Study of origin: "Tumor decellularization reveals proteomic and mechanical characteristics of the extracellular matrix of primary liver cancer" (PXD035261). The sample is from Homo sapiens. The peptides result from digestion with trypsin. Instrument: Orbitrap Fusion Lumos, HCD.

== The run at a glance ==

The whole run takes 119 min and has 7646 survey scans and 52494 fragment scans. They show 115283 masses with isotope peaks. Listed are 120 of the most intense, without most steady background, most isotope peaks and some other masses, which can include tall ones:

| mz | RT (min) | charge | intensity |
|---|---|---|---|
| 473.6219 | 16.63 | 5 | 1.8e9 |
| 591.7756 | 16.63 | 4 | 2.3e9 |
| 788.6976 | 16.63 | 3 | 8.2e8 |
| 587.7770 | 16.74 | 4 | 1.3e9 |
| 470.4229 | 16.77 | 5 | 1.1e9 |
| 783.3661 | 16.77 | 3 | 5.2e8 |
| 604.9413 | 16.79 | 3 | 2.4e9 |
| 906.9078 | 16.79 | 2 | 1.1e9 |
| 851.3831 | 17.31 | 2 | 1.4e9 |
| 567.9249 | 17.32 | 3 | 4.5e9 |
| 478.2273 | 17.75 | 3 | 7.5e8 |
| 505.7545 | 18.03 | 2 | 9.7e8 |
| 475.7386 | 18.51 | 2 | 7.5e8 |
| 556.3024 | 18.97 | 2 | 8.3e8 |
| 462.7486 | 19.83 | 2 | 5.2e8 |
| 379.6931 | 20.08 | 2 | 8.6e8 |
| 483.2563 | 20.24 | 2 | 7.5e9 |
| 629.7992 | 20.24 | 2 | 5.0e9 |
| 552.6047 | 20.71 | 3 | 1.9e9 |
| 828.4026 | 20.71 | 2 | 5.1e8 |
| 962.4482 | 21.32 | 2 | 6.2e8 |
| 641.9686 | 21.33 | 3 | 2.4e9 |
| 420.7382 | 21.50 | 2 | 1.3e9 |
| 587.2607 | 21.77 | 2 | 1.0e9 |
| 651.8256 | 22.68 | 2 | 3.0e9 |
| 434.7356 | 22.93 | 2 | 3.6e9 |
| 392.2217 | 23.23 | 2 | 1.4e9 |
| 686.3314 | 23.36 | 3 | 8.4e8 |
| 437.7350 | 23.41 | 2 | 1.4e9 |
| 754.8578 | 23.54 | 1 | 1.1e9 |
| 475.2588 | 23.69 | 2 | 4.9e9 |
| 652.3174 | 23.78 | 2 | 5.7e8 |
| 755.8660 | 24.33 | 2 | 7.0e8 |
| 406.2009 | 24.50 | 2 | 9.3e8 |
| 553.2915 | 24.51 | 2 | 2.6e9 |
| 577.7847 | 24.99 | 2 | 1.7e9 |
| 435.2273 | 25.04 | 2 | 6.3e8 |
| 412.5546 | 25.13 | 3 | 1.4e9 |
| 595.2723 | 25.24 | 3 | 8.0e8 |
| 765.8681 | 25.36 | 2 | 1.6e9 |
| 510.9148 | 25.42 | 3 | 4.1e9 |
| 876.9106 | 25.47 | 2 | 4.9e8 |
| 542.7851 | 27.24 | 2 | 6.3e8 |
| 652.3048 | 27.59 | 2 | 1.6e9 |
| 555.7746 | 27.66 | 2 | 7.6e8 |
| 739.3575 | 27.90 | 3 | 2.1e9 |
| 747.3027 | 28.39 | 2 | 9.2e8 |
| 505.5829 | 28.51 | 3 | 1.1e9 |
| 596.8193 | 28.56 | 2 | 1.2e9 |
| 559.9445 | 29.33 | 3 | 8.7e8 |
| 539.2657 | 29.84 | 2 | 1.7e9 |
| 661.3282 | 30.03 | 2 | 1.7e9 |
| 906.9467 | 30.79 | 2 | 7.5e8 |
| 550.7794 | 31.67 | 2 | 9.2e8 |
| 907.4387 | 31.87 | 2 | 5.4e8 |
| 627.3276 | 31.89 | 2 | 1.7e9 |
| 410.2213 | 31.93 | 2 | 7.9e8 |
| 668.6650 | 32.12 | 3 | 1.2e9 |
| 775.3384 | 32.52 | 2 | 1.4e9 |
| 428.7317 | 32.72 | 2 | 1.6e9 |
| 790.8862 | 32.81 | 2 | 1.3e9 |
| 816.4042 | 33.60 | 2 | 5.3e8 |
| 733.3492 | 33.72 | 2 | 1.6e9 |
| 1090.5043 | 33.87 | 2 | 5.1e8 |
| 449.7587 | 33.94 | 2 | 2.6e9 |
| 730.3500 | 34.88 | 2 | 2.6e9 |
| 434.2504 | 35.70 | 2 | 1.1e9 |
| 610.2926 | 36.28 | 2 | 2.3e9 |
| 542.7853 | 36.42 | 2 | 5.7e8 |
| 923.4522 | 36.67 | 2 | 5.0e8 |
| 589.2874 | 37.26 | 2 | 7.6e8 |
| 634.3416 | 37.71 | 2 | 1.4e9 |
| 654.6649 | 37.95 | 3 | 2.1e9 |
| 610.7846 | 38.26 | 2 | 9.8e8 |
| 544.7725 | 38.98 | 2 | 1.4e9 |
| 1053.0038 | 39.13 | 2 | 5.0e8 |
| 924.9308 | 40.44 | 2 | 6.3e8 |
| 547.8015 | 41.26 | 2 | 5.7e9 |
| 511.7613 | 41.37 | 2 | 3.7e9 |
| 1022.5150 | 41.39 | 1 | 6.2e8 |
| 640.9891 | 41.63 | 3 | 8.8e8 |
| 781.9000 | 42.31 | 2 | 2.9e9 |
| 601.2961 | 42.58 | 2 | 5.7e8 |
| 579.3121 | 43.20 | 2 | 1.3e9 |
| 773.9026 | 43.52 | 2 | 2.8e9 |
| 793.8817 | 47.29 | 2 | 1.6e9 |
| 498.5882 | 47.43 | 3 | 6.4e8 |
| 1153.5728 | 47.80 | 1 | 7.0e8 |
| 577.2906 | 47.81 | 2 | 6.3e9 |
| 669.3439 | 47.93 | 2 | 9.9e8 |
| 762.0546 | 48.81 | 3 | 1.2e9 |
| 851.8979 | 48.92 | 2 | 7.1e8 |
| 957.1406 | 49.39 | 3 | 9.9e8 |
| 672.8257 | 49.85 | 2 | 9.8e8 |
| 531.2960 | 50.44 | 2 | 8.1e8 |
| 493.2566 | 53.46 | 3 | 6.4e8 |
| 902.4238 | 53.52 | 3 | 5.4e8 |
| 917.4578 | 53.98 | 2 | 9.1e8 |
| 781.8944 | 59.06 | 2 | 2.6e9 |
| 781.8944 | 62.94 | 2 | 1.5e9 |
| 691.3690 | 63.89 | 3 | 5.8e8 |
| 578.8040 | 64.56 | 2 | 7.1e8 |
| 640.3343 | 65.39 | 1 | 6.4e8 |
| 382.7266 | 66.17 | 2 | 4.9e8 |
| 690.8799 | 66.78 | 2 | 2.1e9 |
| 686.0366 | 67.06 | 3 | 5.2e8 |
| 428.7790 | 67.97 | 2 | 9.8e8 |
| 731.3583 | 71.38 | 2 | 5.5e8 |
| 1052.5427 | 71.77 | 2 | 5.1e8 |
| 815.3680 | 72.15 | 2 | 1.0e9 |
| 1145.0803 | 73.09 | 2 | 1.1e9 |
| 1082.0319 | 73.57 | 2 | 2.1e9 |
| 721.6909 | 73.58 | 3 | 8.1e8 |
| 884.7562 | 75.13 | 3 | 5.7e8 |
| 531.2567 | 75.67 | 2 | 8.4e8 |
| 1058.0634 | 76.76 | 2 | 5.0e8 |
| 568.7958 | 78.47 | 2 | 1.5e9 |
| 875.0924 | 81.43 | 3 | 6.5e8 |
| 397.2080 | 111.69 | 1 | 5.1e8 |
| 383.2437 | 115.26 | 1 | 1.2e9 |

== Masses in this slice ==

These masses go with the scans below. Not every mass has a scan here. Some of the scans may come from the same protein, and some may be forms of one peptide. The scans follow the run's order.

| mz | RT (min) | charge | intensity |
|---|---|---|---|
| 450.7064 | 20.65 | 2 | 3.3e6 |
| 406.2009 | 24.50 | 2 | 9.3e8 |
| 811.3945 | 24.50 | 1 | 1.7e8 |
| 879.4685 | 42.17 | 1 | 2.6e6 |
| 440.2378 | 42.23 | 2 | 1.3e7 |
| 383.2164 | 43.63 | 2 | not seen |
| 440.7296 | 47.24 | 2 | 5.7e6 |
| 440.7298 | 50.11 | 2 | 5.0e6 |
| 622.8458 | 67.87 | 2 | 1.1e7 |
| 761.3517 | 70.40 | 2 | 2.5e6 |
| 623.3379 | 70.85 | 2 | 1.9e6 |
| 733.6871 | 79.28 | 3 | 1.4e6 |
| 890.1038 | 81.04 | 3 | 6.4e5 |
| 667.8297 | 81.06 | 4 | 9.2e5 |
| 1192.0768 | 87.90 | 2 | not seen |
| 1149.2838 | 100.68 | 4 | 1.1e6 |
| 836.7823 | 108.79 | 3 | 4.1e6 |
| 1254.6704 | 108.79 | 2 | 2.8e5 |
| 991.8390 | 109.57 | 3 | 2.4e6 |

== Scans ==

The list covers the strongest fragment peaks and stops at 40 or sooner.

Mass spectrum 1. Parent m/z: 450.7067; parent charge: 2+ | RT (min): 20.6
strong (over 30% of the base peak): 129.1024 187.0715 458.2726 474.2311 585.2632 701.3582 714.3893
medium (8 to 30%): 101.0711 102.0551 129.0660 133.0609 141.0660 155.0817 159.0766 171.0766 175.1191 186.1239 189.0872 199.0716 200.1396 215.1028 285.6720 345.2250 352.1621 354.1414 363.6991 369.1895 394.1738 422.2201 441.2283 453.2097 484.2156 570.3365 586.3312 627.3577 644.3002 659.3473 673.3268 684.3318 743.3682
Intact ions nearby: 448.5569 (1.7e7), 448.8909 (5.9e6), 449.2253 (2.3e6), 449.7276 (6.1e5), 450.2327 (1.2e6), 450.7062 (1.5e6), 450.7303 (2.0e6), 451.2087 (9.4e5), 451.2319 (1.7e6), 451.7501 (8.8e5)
Top candidate: ESVTDHVN
How sure: near certain
Source protein: Serum amyloid P-component (APCS, P02743)
Matched peaks:
m/z 133.0609: y1 +N
m/z 369.1895: y3 +HV
m/z 484.2156: y4 +D
m/z 585.2632: y5 +T
m/z 684.3318: y6 +V
m/z 215.1028: y2-NH3
m/z 352.1621: y3-NH3
m/z 199.0716: b2-H2O
m/z 102.0551: a1
m/z 189.0872: a2

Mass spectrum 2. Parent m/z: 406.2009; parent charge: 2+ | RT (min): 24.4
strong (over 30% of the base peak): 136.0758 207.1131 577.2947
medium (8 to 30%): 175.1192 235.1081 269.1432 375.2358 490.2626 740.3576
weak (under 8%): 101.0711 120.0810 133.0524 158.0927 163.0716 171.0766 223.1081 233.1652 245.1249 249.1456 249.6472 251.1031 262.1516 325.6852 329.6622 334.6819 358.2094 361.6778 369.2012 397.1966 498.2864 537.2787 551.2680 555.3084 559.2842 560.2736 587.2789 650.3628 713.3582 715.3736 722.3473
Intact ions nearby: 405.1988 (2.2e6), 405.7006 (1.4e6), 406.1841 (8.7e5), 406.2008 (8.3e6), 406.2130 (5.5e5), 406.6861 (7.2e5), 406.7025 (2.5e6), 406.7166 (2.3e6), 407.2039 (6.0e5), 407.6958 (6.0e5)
Top candidate: AYSDLSR
How sure: near certain
Source protein: Serum amyloid P-component (APCS, P02743)
Matched peaks:
m/z 175.1192: y1 +R
m/z 262.1516: y2 +S
m/z 375.2358: y3 +L
m/z 490.2626: y4 +D
m/z 577.2947: y5 +S
m/z 740.3576: y6 +Y
m/z 235.1081: b2 +AY
m/z 158.0927: y1-NH3
m/z 245.1249: y2-NH3
m/z 358.2094: y3-NH3
m/z 559.2842: y5-H2O
m/z 560.2736: y5-NH3
m/z 722.3473: y6-H2O
m/z 361.6778: y6-H2O++
m/z 207.1131: a2
m/z 397.1966: parent-H2O++
m/z 223.1081: int. YS-CO
m/z 251.1031: int. YS
m/z 136.0758: imm Y

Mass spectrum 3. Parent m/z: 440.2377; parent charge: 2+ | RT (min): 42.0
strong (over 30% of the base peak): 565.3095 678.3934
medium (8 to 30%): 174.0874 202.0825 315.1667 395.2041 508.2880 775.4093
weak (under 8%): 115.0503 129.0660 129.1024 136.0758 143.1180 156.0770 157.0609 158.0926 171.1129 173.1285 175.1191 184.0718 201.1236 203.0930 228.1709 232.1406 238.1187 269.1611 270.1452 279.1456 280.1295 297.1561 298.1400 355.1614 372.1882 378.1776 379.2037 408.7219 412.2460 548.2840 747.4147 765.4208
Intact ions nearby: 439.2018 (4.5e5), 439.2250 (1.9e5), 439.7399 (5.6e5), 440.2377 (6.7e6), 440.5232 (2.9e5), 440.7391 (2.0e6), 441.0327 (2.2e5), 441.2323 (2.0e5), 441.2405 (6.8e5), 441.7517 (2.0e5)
Top candidate: NSLGLYGR
How sure: near certain
Source protein: Angiopoietin-like protein 8 (ANGPTL8, Q6UXH0)
Matched peaks:
m/z 175.1191: y1 +R
m/z 232.1406: y2 +G
m/z 395.2041: y3 +Y
m/z 508.2880: y4 +L
m/z 565.3095: y5 +G
m/z 678.3934: y6 +L
m/z 765.4208: y7 +S
m/z 202.0825: b2 +NS
m/z 315.1667: b3 +L
m/z 372.1882: b4 +G
m/z 158.0926: y1-NH3
m/z 378.1776: y3-NH3
m/z 548.2840: y5-NH3
m/z 747.4147: y7-H2O
m/z 184.0718: b2-H2O
m/z 297.1561: b3-H2O
m/z 298.1400: b3-NH3
m/z 355.1614: b4-NH3
m/z 174.0874: a2
m/z 143.1180: int. LG-CO
m/z 171.1129: int. LG
m/z 173.1285: int. SL-CO
m/z 201.1236: int. SL
m/z 136.0758: imm Y

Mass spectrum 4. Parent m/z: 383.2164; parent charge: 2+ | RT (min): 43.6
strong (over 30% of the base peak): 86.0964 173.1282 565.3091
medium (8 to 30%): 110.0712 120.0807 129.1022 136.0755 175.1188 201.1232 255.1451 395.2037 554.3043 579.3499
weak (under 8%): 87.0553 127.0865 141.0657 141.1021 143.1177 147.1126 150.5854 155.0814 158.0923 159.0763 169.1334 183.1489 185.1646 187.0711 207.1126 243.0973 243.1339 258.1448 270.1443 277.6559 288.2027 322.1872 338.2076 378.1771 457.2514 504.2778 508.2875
Compared with scan 3, this peptide measures about 114.04 Da lighter. Recurring here: that scan's y1, y3, y4 and y5. Moved by the same mass: that scan's b3 to 201.1232 (b2 here), b4 to 258.1448 (b3 here).
Top candidate: SLGLYGR
How sure: very likely
Source protein: Angiopoietin-like protein 8 (ANGPTL8, Q6UXH0)
Matched peaks:
m/z 175.1188: y1 +R
m/z 395.2037: y3 +YG
m/z 508.2875: y4 +L
m/z 565.3091: y5 +G
m/z 201.1232: b2 +SL
m/z 258.1448: b3 +G
m/z 158.0923: y1-NH3
m/z 378.1771: y3-NH3
m/z 173.1282: a2
m/z 86.0964: imm L/I
m/z 136.0755: imm Y

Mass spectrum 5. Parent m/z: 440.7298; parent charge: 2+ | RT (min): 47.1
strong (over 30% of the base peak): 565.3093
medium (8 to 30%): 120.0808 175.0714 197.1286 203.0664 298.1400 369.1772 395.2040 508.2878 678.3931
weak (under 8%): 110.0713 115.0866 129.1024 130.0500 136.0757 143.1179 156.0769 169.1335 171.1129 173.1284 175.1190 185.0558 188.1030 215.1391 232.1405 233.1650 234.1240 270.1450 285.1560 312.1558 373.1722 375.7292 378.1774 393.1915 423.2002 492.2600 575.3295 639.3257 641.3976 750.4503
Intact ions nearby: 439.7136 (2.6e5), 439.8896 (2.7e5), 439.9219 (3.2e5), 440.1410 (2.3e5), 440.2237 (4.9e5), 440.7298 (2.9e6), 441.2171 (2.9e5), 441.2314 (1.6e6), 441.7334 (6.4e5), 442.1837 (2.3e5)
Compared with scan 3, this peptide measures about 0.98 Da heavier. Recurring here: scan 3's y1, y2, y3, y4, y5 and y6. Moved by the same mass: that scan's b2 to 203.0664, b4 to 373.1722.
Top candidate: N(deam)SLGLYGR
How sure: near certain
Source protein: Angiopoietin-like protein 8 (ANGPTL8, Q6UXH0)
Matched peaks:
m/z 175.1190: y1 +R
m/z 232.1405: y2 +G
m/z 395.2040: y3 +Y
m/z 508.2878: y4 +L
m/z 565.3093: y5 +G
m/z 678.3931: y6 +L
m/z 203.0664: b2 +N(deam)S
m/z 373.1722: b4 +LG
m/z 378.1774: y3-NH3
m/z 185.0558: b2-H2O
m/z 298.1400: b3-H2O
m/z 175.0714: a2
m/z 143.1179: int. LG-CO
m/z 171.1129: int. LG
m/z 136.0757: imm Y

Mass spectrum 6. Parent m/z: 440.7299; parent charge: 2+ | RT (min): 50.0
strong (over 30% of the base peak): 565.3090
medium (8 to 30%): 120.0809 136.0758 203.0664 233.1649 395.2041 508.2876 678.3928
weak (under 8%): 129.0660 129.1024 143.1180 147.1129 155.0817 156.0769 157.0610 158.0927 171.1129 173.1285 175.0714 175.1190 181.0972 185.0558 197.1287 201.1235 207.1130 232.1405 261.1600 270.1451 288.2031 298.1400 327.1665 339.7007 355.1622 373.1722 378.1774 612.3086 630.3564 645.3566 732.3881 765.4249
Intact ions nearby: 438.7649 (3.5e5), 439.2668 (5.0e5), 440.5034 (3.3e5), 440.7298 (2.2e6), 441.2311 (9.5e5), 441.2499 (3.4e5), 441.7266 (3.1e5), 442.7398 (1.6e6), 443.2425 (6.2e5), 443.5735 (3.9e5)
Same precursor as scan 5, but 3 min later. Recurring here: that scan's b2, b4, y1, y2, y3, y4, y5 and y6.
Top candidate: N(deam)SLGLYGR
How sure: near certain
Source protein: Angiopoietin-like protein 8 (ANGPTL8, Q6UXH0)
Matched peaks:
m/z 175.1190: y1 +R
m/z 232.1405: y2 +G
m/z 395.2041: y3 +Y
m/z 508.2876: y4 +L
m/z 565.3090: y5 +G
m/z 678.3928: y6 +L
m/z 339.7007: y6++
m/z 765.4249: y7 +S
m/z 203.0664: b2 +N(deam)S
m/z 373.1722: b4 +LG
m/z 158.0927: y1-NH3
m/z 378.1774: y3-NH3
m/z 185.0558: b2-H2O
m/z 298.1400: b3-H2O
m/z 355.1622: b4-H2O
m/z 175.0714: a2
m/z 143.1180: int. LG-CO
m/z 171.1129: int. LG
m/z 173.1285: int. SL-CO
m/z 201.1235: int. SL
m/z 136.0758: imm Y

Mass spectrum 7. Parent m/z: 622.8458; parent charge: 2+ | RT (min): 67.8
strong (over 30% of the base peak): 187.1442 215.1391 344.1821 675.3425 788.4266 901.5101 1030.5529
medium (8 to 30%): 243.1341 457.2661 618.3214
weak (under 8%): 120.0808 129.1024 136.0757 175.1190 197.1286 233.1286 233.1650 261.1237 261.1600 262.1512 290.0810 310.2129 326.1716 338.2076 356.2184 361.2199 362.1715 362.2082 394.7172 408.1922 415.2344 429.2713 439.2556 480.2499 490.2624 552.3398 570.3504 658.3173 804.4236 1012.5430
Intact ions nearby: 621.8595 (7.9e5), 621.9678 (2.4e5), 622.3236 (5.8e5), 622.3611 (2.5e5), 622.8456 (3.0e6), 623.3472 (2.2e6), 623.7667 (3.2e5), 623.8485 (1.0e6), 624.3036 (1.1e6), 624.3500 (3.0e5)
Top candidate: TIELLGQEVSR
How sure: near certain
Source protein: Angiopoietin-like protein 8 (ANGPTL8, Q6UXH0)
Matched peaks:
m/z 175.1190: y1 +R
m/z 262.1512: y2 +S
m/z 361.2199: y3 +V
m/z 490.2624: y4 +E
m/z 618.3214: y5 +Q
m/z 675.3425: y6 +G
m/z 788.4266: y7 +L
m/z 394.7172: y7++
m/z 901.5101: y8 +L
m/z 1030.5529: y9 +E
m/z 215.1391: b2 +TI
m/z 344.1821: b3 +E
m/z 457.2661: b4 +L
m/z 570.3504: b5 +L
m/z 658.3173: y6-NH3
m/z 1012.5430: y9-H2O
m/z 197.1286: b2-H2O
m/z 326.1716: b3-H2O
m/z 439.2556: b4-H2O
m/z 552.3398: b5-H2O
m/z 187.1442: a2
m/z 429.2713: a4
m/z 243.1341: int. IE
m/z 338.2076: int. IEL-H2O
m/z 356.2184: int. IEL

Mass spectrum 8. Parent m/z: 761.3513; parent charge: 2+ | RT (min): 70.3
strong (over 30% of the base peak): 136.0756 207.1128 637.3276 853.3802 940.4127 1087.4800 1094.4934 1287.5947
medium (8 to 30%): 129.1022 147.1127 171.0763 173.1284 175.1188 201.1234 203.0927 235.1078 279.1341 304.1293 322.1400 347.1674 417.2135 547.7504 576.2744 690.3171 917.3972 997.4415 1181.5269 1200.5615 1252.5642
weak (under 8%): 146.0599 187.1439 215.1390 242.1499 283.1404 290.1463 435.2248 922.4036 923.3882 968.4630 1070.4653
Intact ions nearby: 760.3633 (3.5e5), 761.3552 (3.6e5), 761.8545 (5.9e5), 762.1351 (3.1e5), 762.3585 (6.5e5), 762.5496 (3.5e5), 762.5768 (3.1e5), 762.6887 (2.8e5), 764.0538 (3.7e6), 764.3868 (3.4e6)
Top candidate: AYSLFSYNTQGRD
How sure: near certain
Source protein: Serum amyloid P-component (APCS, P02743)
Matched peaks:
m/z 290.1463: y2 +RD
m/z 347.1674: y3 +G
m/z 576.2744: y5 +TQ
m/z 690.3171: y6 +N
m/z 853.3802: y7 +Y
m/z 940.4127: y8 +S
m/z 1087.4800: y9 +F
m/z 1200.5615: y10 +L
m/z 1287.5947: y11 +S
m/z 235.1078: b2 +AY
m/z 322.1400: b3 +S
m/z 435.2248: b4 +L
m/z 922.4036: y8-H2O
m/z 923.3882: y8-NH3
m/z 304.1293: b3-H2O
m/z 417.2135: b4-H2O
m/z 207.1128: a2
m/z 173.1284: int. SL-CO
m/z 201.1234: int. SL
m/z 136.0756: imm Y

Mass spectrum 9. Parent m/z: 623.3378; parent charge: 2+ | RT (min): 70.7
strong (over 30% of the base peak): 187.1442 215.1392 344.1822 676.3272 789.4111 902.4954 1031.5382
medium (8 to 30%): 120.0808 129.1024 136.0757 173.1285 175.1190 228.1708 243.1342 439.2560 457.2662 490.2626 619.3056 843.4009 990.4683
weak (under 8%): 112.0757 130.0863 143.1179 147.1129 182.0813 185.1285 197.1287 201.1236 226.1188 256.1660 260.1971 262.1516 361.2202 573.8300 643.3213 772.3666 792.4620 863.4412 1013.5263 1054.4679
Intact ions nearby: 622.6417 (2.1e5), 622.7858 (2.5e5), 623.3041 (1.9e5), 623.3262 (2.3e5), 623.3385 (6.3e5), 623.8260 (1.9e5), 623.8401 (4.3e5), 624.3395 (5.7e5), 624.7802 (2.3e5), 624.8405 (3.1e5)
Relative to scan 7, this peptide measures about 0.98 Da heavier. Shared peaks include that scan's b2, b3, b4, y1, y2, y3 and y4. Shifted by that mass: scan 7's y5 to 619.3056, y6 to 676.3272, y7 to 789.4111, y8 to 902.4954, y9 to 1031.5382.
Top candidate: TIELLGQ(deam)EVSR
How sure: near certain
Source protein: Angiopoietin-like protein 8 (ANGPTL8, Q6UXH0)
Matched peaks:
m/z 175.1190: y1 +R
m/z 262.1516: y2 +S
m/z 361.2202: y3 +V
m/z 490.2626: y4 +E
m/z 619.3056: y5 +Q(deam)
m/z 676.3272: y6 +G
m/z 789.4111: y7 +L
m/z 902.4954: y8 +L
m/z 1031.5382: y9 +E
m/z 215.1392: b2 +TI
m/z 344.1822: b3 +E
m/z 457.2662: b4 +L
m/z 1013.5263: y9-H2O
m/z 197.1287: b2-H2O
m/z 439.2560: b4-H2O
m/z 187.1442: a2
m/z 243.1342: int. IE

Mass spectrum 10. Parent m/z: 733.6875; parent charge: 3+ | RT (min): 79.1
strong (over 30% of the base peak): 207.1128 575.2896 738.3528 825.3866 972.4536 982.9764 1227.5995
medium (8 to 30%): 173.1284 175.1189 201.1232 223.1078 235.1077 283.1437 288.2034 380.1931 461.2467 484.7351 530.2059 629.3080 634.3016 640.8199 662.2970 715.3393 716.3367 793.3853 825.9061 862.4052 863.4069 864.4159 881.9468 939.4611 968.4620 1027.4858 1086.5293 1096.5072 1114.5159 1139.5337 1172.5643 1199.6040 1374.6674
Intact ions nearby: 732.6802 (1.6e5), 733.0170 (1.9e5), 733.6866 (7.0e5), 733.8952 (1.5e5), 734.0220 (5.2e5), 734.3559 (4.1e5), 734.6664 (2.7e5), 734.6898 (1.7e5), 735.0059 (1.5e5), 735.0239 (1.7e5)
Top candidate: AYSDLSRAYSLFSYNTQGR
How sure: near certain
Source protein: Serum amyloid P-component (APCS, P02743)
Matched peaks:
m/z 175.1189: y1 +R
m/z 461.2467: y4 +TQG
m/z 575.2896: y5 +N
m/z 738.3528: y6 +Y
m/z 825.3866: y7 +S
m/z 972.4536: y8 +F
m/z 1172.5643: y10 +SL
m/z 881.9468: y15++
m/z 939.4611: y16++ +D
m/z 982.9764: y17++ +S
m/z 235.1077: b2 +AY
m/z 793.3853: b7
m/z 864.4159: b8 +A
m/z 1027.4858: b9 +Y
m/z 1114.5159: b10 +S
m/z 1227.5995: b11 +L
m/z 1374.6674: b12 +F
m/z 1096.5072: b10-H2O
m/z 207.1128: a2
m/z 1199.6040: a11
m/z 173.1284: int. LS-CO
m/z 201.1232: int. LS

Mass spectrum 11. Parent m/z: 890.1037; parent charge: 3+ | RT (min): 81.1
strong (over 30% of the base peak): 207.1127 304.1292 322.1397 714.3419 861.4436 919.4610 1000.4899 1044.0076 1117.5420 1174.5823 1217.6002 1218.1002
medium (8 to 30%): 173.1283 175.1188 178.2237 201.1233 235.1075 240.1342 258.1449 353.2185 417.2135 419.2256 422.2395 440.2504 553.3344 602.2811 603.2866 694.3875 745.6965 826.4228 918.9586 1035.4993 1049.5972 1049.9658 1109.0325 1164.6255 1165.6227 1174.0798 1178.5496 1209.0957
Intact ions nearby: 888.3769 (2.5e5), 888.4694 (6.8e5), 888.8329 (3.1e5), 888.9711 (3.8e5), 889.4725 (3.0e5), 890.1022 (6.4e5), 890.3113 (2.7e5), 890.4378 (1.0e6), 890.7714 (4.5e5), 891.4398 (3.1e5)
Top candidate: AYSLFSYN(deam)TQGRDN(deam)ELLVYKER
How sure: very likely
Source protein: Serum amyloid P-component (APCS, P02743)
Matched peaks:
m/z 175.1188: y1 +R
m/z 694.3875: y5
m/z 1049.5972: y8 +ELL
m/z 1164.6255: y9 +N(deam)
m/z 861.4436: y14++
m/z 918.9586: y15++ +N(deam)
m/z 1000.4899: y16++ +Y
m/z 1044.0076: y17++ +S
m/z 1117.5420: y18++ +F
m/z 1174.0798: y19++ +L
m/z 1217.6002: y20++ +S
m/z 235.1075: b2 +AY
m/z 322.1397: b3 +S
m/z 1035.4993: y17-NH3++
m/z 1109.0325: y18-NH3++
m/z 304.1292: b3-H2O
m/z 417.2135: b4-H2O
m/z 207.1127: a2
m/z 173.1283: int. SL-CO
m/z 201.1233: int. SL
m/z 240.1342: int. KE-H2O
m/z 258.1449: int. KE
m/z 919.4610: y15++ isotope
m/z 1165.6227: y9 isotope
m/z 1174.5823: y19++ isotope
m/z 1218.1002: y20++ isotope

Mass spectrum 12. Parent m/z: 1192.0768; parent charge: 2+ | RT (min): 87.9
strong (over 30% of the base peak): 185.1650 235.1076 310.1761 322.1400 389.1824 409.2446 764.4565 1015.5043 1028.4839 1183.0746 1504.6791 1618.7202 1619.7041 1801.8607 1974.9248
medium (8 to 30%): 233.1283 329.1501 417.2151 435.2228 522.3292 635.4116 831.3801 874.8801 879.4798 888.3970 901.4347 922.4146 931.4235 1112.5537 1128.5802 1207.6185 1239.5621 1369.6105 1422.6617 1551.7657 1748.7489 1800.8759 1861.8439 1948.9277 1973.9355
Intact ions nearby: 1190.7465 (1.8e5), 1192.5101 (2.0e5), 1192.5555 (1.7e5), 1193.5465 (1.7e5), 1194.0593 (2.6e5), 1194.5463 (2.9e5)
Relative to scan 11, the neutral mass is about 285.15 Da lighter. The peaks in common include that scan's b2 and b3. Shifted by that mass, divided by the ion's charge: that scan's y5 to 409.2446 (y3 here), y8 to 764.4565 (y6 here), y9 to 879.4798 (y7 here), y17++ to 901.4347 (y15++ here).
Top candidate: AYSLFSYNTQ(deam)GRDN(deam)ELLVYK
How sure: likely
Lower-ranked matches: AYSLFSYN(deam)TQGRDN(deam)ELLVYK, long shot
Source protein: Serum amyloid P-component (APCS, P02743)
Matched peaks (best match):
m/z 310.1761: y2 +YK
m/z 409.2446: y3 +V
m/z 522.3292: y4 +L
m/z 635.4116: y5 +L
m/z 764.4565: y6 +E
m/z 879.4798: y7 +N(deam)
m/z 1207.6185: y10 +GRD
m/z 1551.7657: y13 +NTQ(deam)
m/z 1801.8607: y15 +SY
m/z 901.4347: y15++
m/z 1948.9277: y16 +F
m/z 235.1076: b2 +AY
m/z 322.1400: b3 +S
m/z 435.2228: b4 +L
m/z 1504.6791: b13
m/z 1619.7041: b14 +N(deam)
m/z 1748.7489: b15 +E
m/z 874.8801: b15++
m/z 1861.8439: b16 +L
m/z 931.4235: b16++
m/z 1974.9248: b17 +L
m/z 417.2151: b4-H2O
m/z 922.4146: b16-H2O++
m/z 1028.4839: b18-H2O++
m/z 1183.0746: parent-H2O++

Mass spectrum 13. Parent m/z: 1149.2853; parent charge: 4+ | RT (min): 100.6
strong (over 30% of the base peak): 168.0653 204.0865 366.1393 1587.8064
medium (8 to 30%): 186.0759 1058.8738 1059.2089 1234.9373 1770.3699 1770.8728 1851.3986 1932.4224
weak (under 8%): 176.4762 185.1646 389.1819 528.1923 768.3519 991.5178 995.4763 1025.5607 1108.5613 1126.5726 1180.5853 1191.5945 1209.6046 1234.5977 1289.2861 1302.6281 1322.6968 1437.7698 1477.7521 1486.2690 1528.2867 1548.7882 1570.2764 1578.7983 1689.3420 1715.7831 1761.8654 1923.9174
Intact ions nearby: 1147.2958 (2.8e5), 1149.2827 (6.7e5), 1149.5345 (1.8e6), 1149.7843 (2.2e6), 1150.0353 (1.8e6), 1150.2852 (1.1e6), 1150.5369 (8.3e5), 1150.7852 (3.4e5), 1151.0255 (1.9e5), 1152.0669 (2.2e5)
Top candidate: ESVTDHVNLITPLEKPLQN(HexNAc4Hex5)FTLC(cam)FR
How sure: very likely
Source protein: Serum amyloid P-component (APCS, P02743)
Matched peaks:
m/z 768.3519: b7
m/z 995.4763: b9 +NL
m/z 1108.5613: b10 +I
m/z 1209.6046: b11 +T
m/z 1548.7882: b14 +PLE
m/z 1180.5853: y9-H2O
m/z 1191.5945: b11-H2O
m/z 168.0653: HexNAc-2H2O oxonium
m/z 186.0759: HexNAc-H2O oxonium
m/z 204.0865: HexNAc oxonium
m/z 366.1393: HexHexNAc oxonium
m/z 528.1923: Hex2HexNAc oxonium
m/z 1058.8738: Y1+++
m/z 1126.5726: Y2+++
m/z 1234.5977: Y4+++
m/z 1486.2690: Y0++
m/z 1587.8064: Y1++
m/z 1689.3420: Y2++
m/z 1770.3699: Y3++
m/z 1851.3986: Y4++
m/z 1932.4224: Y5++
m/z 1059.2089: Y1+++ isotope
m/z 1234.9373: Y4+++ isotope
m/z 1770.8728: Y3++ isotope

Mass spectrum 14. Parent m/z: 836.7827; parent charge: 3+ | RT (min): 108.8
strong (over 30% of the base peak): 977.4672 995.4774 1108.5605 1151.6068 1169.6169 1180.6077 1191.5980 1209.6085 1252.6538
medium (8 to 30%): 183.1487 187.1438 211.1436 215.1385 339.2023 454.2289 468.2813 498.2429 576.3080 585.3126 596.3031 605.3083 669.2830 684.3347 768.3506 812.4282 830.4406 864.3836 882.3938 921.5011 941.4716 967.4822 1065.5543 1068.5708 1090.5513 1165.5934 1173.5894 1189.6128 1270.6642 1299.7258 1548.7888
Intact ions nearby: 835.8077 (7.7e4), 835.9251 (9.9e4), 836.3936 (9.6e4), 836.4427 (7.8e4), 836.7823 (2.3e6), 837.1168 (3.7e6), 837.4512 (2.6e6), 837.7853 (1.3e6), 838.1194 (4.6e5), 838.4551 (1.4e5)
Top candidate: ESVTDHVNLITPLEKPLQNFTL
How sure: very likely
Source protein: Serum amyloid P-component (APCS, P02743)
Matched peaks:
m/z 1299.7258: y11
m/z 669.2830: b6
m/z 768.3506: b7 +V
m/z 882.3938: b8 +N
m/z 995.4774: b9 +L
m/z 498.2429: b9++
m/z 1108.5605: b10 +I
m/z 1209.6085: b11 +T
m/z 605.3083: b11++
m/z 1548.7888: b14 +PLE
m/z 215.1385: y2-H2O
m/z 864.3836: b8-H2O
m/z 977.4672: b9-H2O
m/z 1090.5513: b10-H2O
m/z 1191.5980: b11-H2O
m/z 596.3031: b11-H2O++
m/z 1180.6077: b21-NH3++
m/z 967.4822: a9
m/z 183.1487: int. PL-CO
m/z 211.1436: int. PL
m/z 339.2023: int. PLQ
m/z 468.2813: int. PLEK

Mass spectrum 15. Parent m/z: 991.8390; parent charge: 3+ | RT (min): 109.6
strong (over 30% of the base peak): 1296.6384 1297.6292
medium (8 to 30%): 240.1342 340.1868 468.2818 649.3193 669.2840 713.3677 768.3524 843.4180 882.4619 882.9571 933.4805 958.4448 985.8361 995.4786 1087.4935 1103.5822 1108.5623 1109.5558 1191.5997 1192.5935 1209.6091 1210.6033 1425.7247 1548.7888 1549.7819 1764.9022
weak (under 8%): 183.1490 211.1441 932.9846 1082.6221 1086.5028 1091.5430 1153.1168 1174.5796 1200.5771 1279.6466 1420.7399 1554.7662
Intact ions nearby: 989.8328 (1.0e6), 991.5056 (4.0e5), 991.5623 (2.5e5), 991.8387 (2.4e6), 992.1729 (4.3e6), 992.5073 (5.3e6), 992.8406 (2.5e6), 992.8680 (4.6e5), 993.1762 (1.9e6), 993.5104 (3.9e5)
Relative to scan 14, this peptide measures about 465.17 Da heavier. Recurring here: that scan's b6, b7, b9, b10, b11 and b14. Moved by the same mass: that scan's y11 to 1764.9022 (y14 here).
Top candidate: ESVTDHVNLITPLEKPLQ(deam)N(deam)FTLC(cam)FR
How sure: very likely
Source protein: Serum amyloid P-component (APCS, P02743)
Matched peaks:
m/z 843.4180: y6
m/z 958.4448: y7 +N(deam)
m/z 1087.4935: y8 +Q(deam)
m/z 1200.5771: y9 +L
m/z 1297.6292: y10 +P
m/z 649.3193: y10++
m/z 1425.7247: y11 +K
m/z 713.3677: y11++
m/z 1554.7662: y12 +E
m/z 1764.9022: y14 +PL
m/z 882.9571: y14++
m/z 933.4805: y15++ +T
m/z 1103.5822: y18++ +NLI
m/z 1153.1168: y19++ +V
m/z 669.2840: b6
m/z 768.3524: b7 +V
m/z 995.4786: b9 +NL
m/z 1108.5623: b10 +I
m/z 1209.6091: b11 +T
m/z 1548.7888: b14 +PLE
m/z 1091.5430: b10-NH3
m/z 1191.5997: b11-H2O
m/z 1192.5935: b11-NH3
m/z 985.8361: parent-H2O+++
m/z 183.1490: int. PL-CO
m/z 211.1441: int. PL
m/z 340.1868: int. PLE
m/z 468.2818: int. PLEK
m/z 1109.5558: b10 isotope
m/z 1210.6033: b11 isotope
m/z 1549.7819: b14 isotope

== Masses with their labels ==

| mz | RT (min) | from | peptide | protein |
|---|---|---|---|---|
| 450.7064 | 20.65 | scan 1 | ESVTDHVN | APCS |
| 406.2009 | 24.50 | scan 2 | AYSDLSR | APCS |
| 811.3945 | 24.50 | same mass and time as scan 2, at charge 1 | AYSDLSR | APCS |
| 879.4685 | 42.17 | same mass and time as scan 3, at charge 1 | NSLGLYGR | ANGPTL8 |
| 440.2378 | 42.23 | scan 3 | NSLGLYGR | ANGPTL8 |
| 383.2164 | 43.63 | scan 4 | SLGLYGR | ANGPTL8 |
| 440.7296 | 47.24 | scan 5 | N(deam)SLGLYGR | ANGPTL8 |
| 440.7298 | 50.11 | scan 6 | N(deam)SLGLYGR | ANGPTL8 |
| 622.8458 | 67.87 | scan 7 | TIELLGQEVSR | ANGPTL8 |
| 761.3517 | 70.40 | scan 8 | AYSLFSYNTQGRD | APCS |
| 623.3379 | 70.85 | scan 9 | TIELLGQ(deam)EVSR | ANGPTL8 |
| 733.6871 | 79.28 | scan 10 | AYSDLSRAYSLFSYNTQGR | APCS |
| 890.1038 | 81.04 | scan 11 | AYSLFSYN(deam)TQGRDN(deam)ELLVYKER | APCS |
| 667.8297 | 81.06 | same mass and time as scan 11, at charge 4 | AYSLFSYN(deam)TQGRDN(deam)ELLVYKER | APCS |
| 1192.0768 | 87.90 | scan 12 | AYSLFSYNTQ(deam)GRDN(deam)ELLVYK (site uncertain) | APCS |
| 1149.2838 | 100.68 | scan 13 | ESVTDHVNLITPLEKPLQN(HexNAc4Hex5)FTLC(cam)FR | APCS |
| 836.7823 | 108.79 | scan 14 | ESVTDHVNLITPLEKPLQNFTL | APCS |
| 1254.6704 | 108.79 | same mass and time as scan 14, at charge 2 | ESVTDHVNLITPLEKPLQNFTL | APCS |
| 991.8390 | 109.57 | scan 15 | ESVTDHVNLITPLEKPLQ(deam)N(deam)FTLC(cam)FR | APCS |

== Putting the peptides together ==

- Scans 1, 2, 8, 10, 11, 12, 13, 14 and 15: 8 peptides of Serum amyloid P-component (APCS, P02743). These scans cover residues 33-86 of its 223 residues.
- Scans 3, 4, 5, 6, 7 and 9: 3 peptides of Angiopoietin-like protein 8 (ANGPTL8, Q6UXH0). These scans cover residues 65-83 of its 198 residues.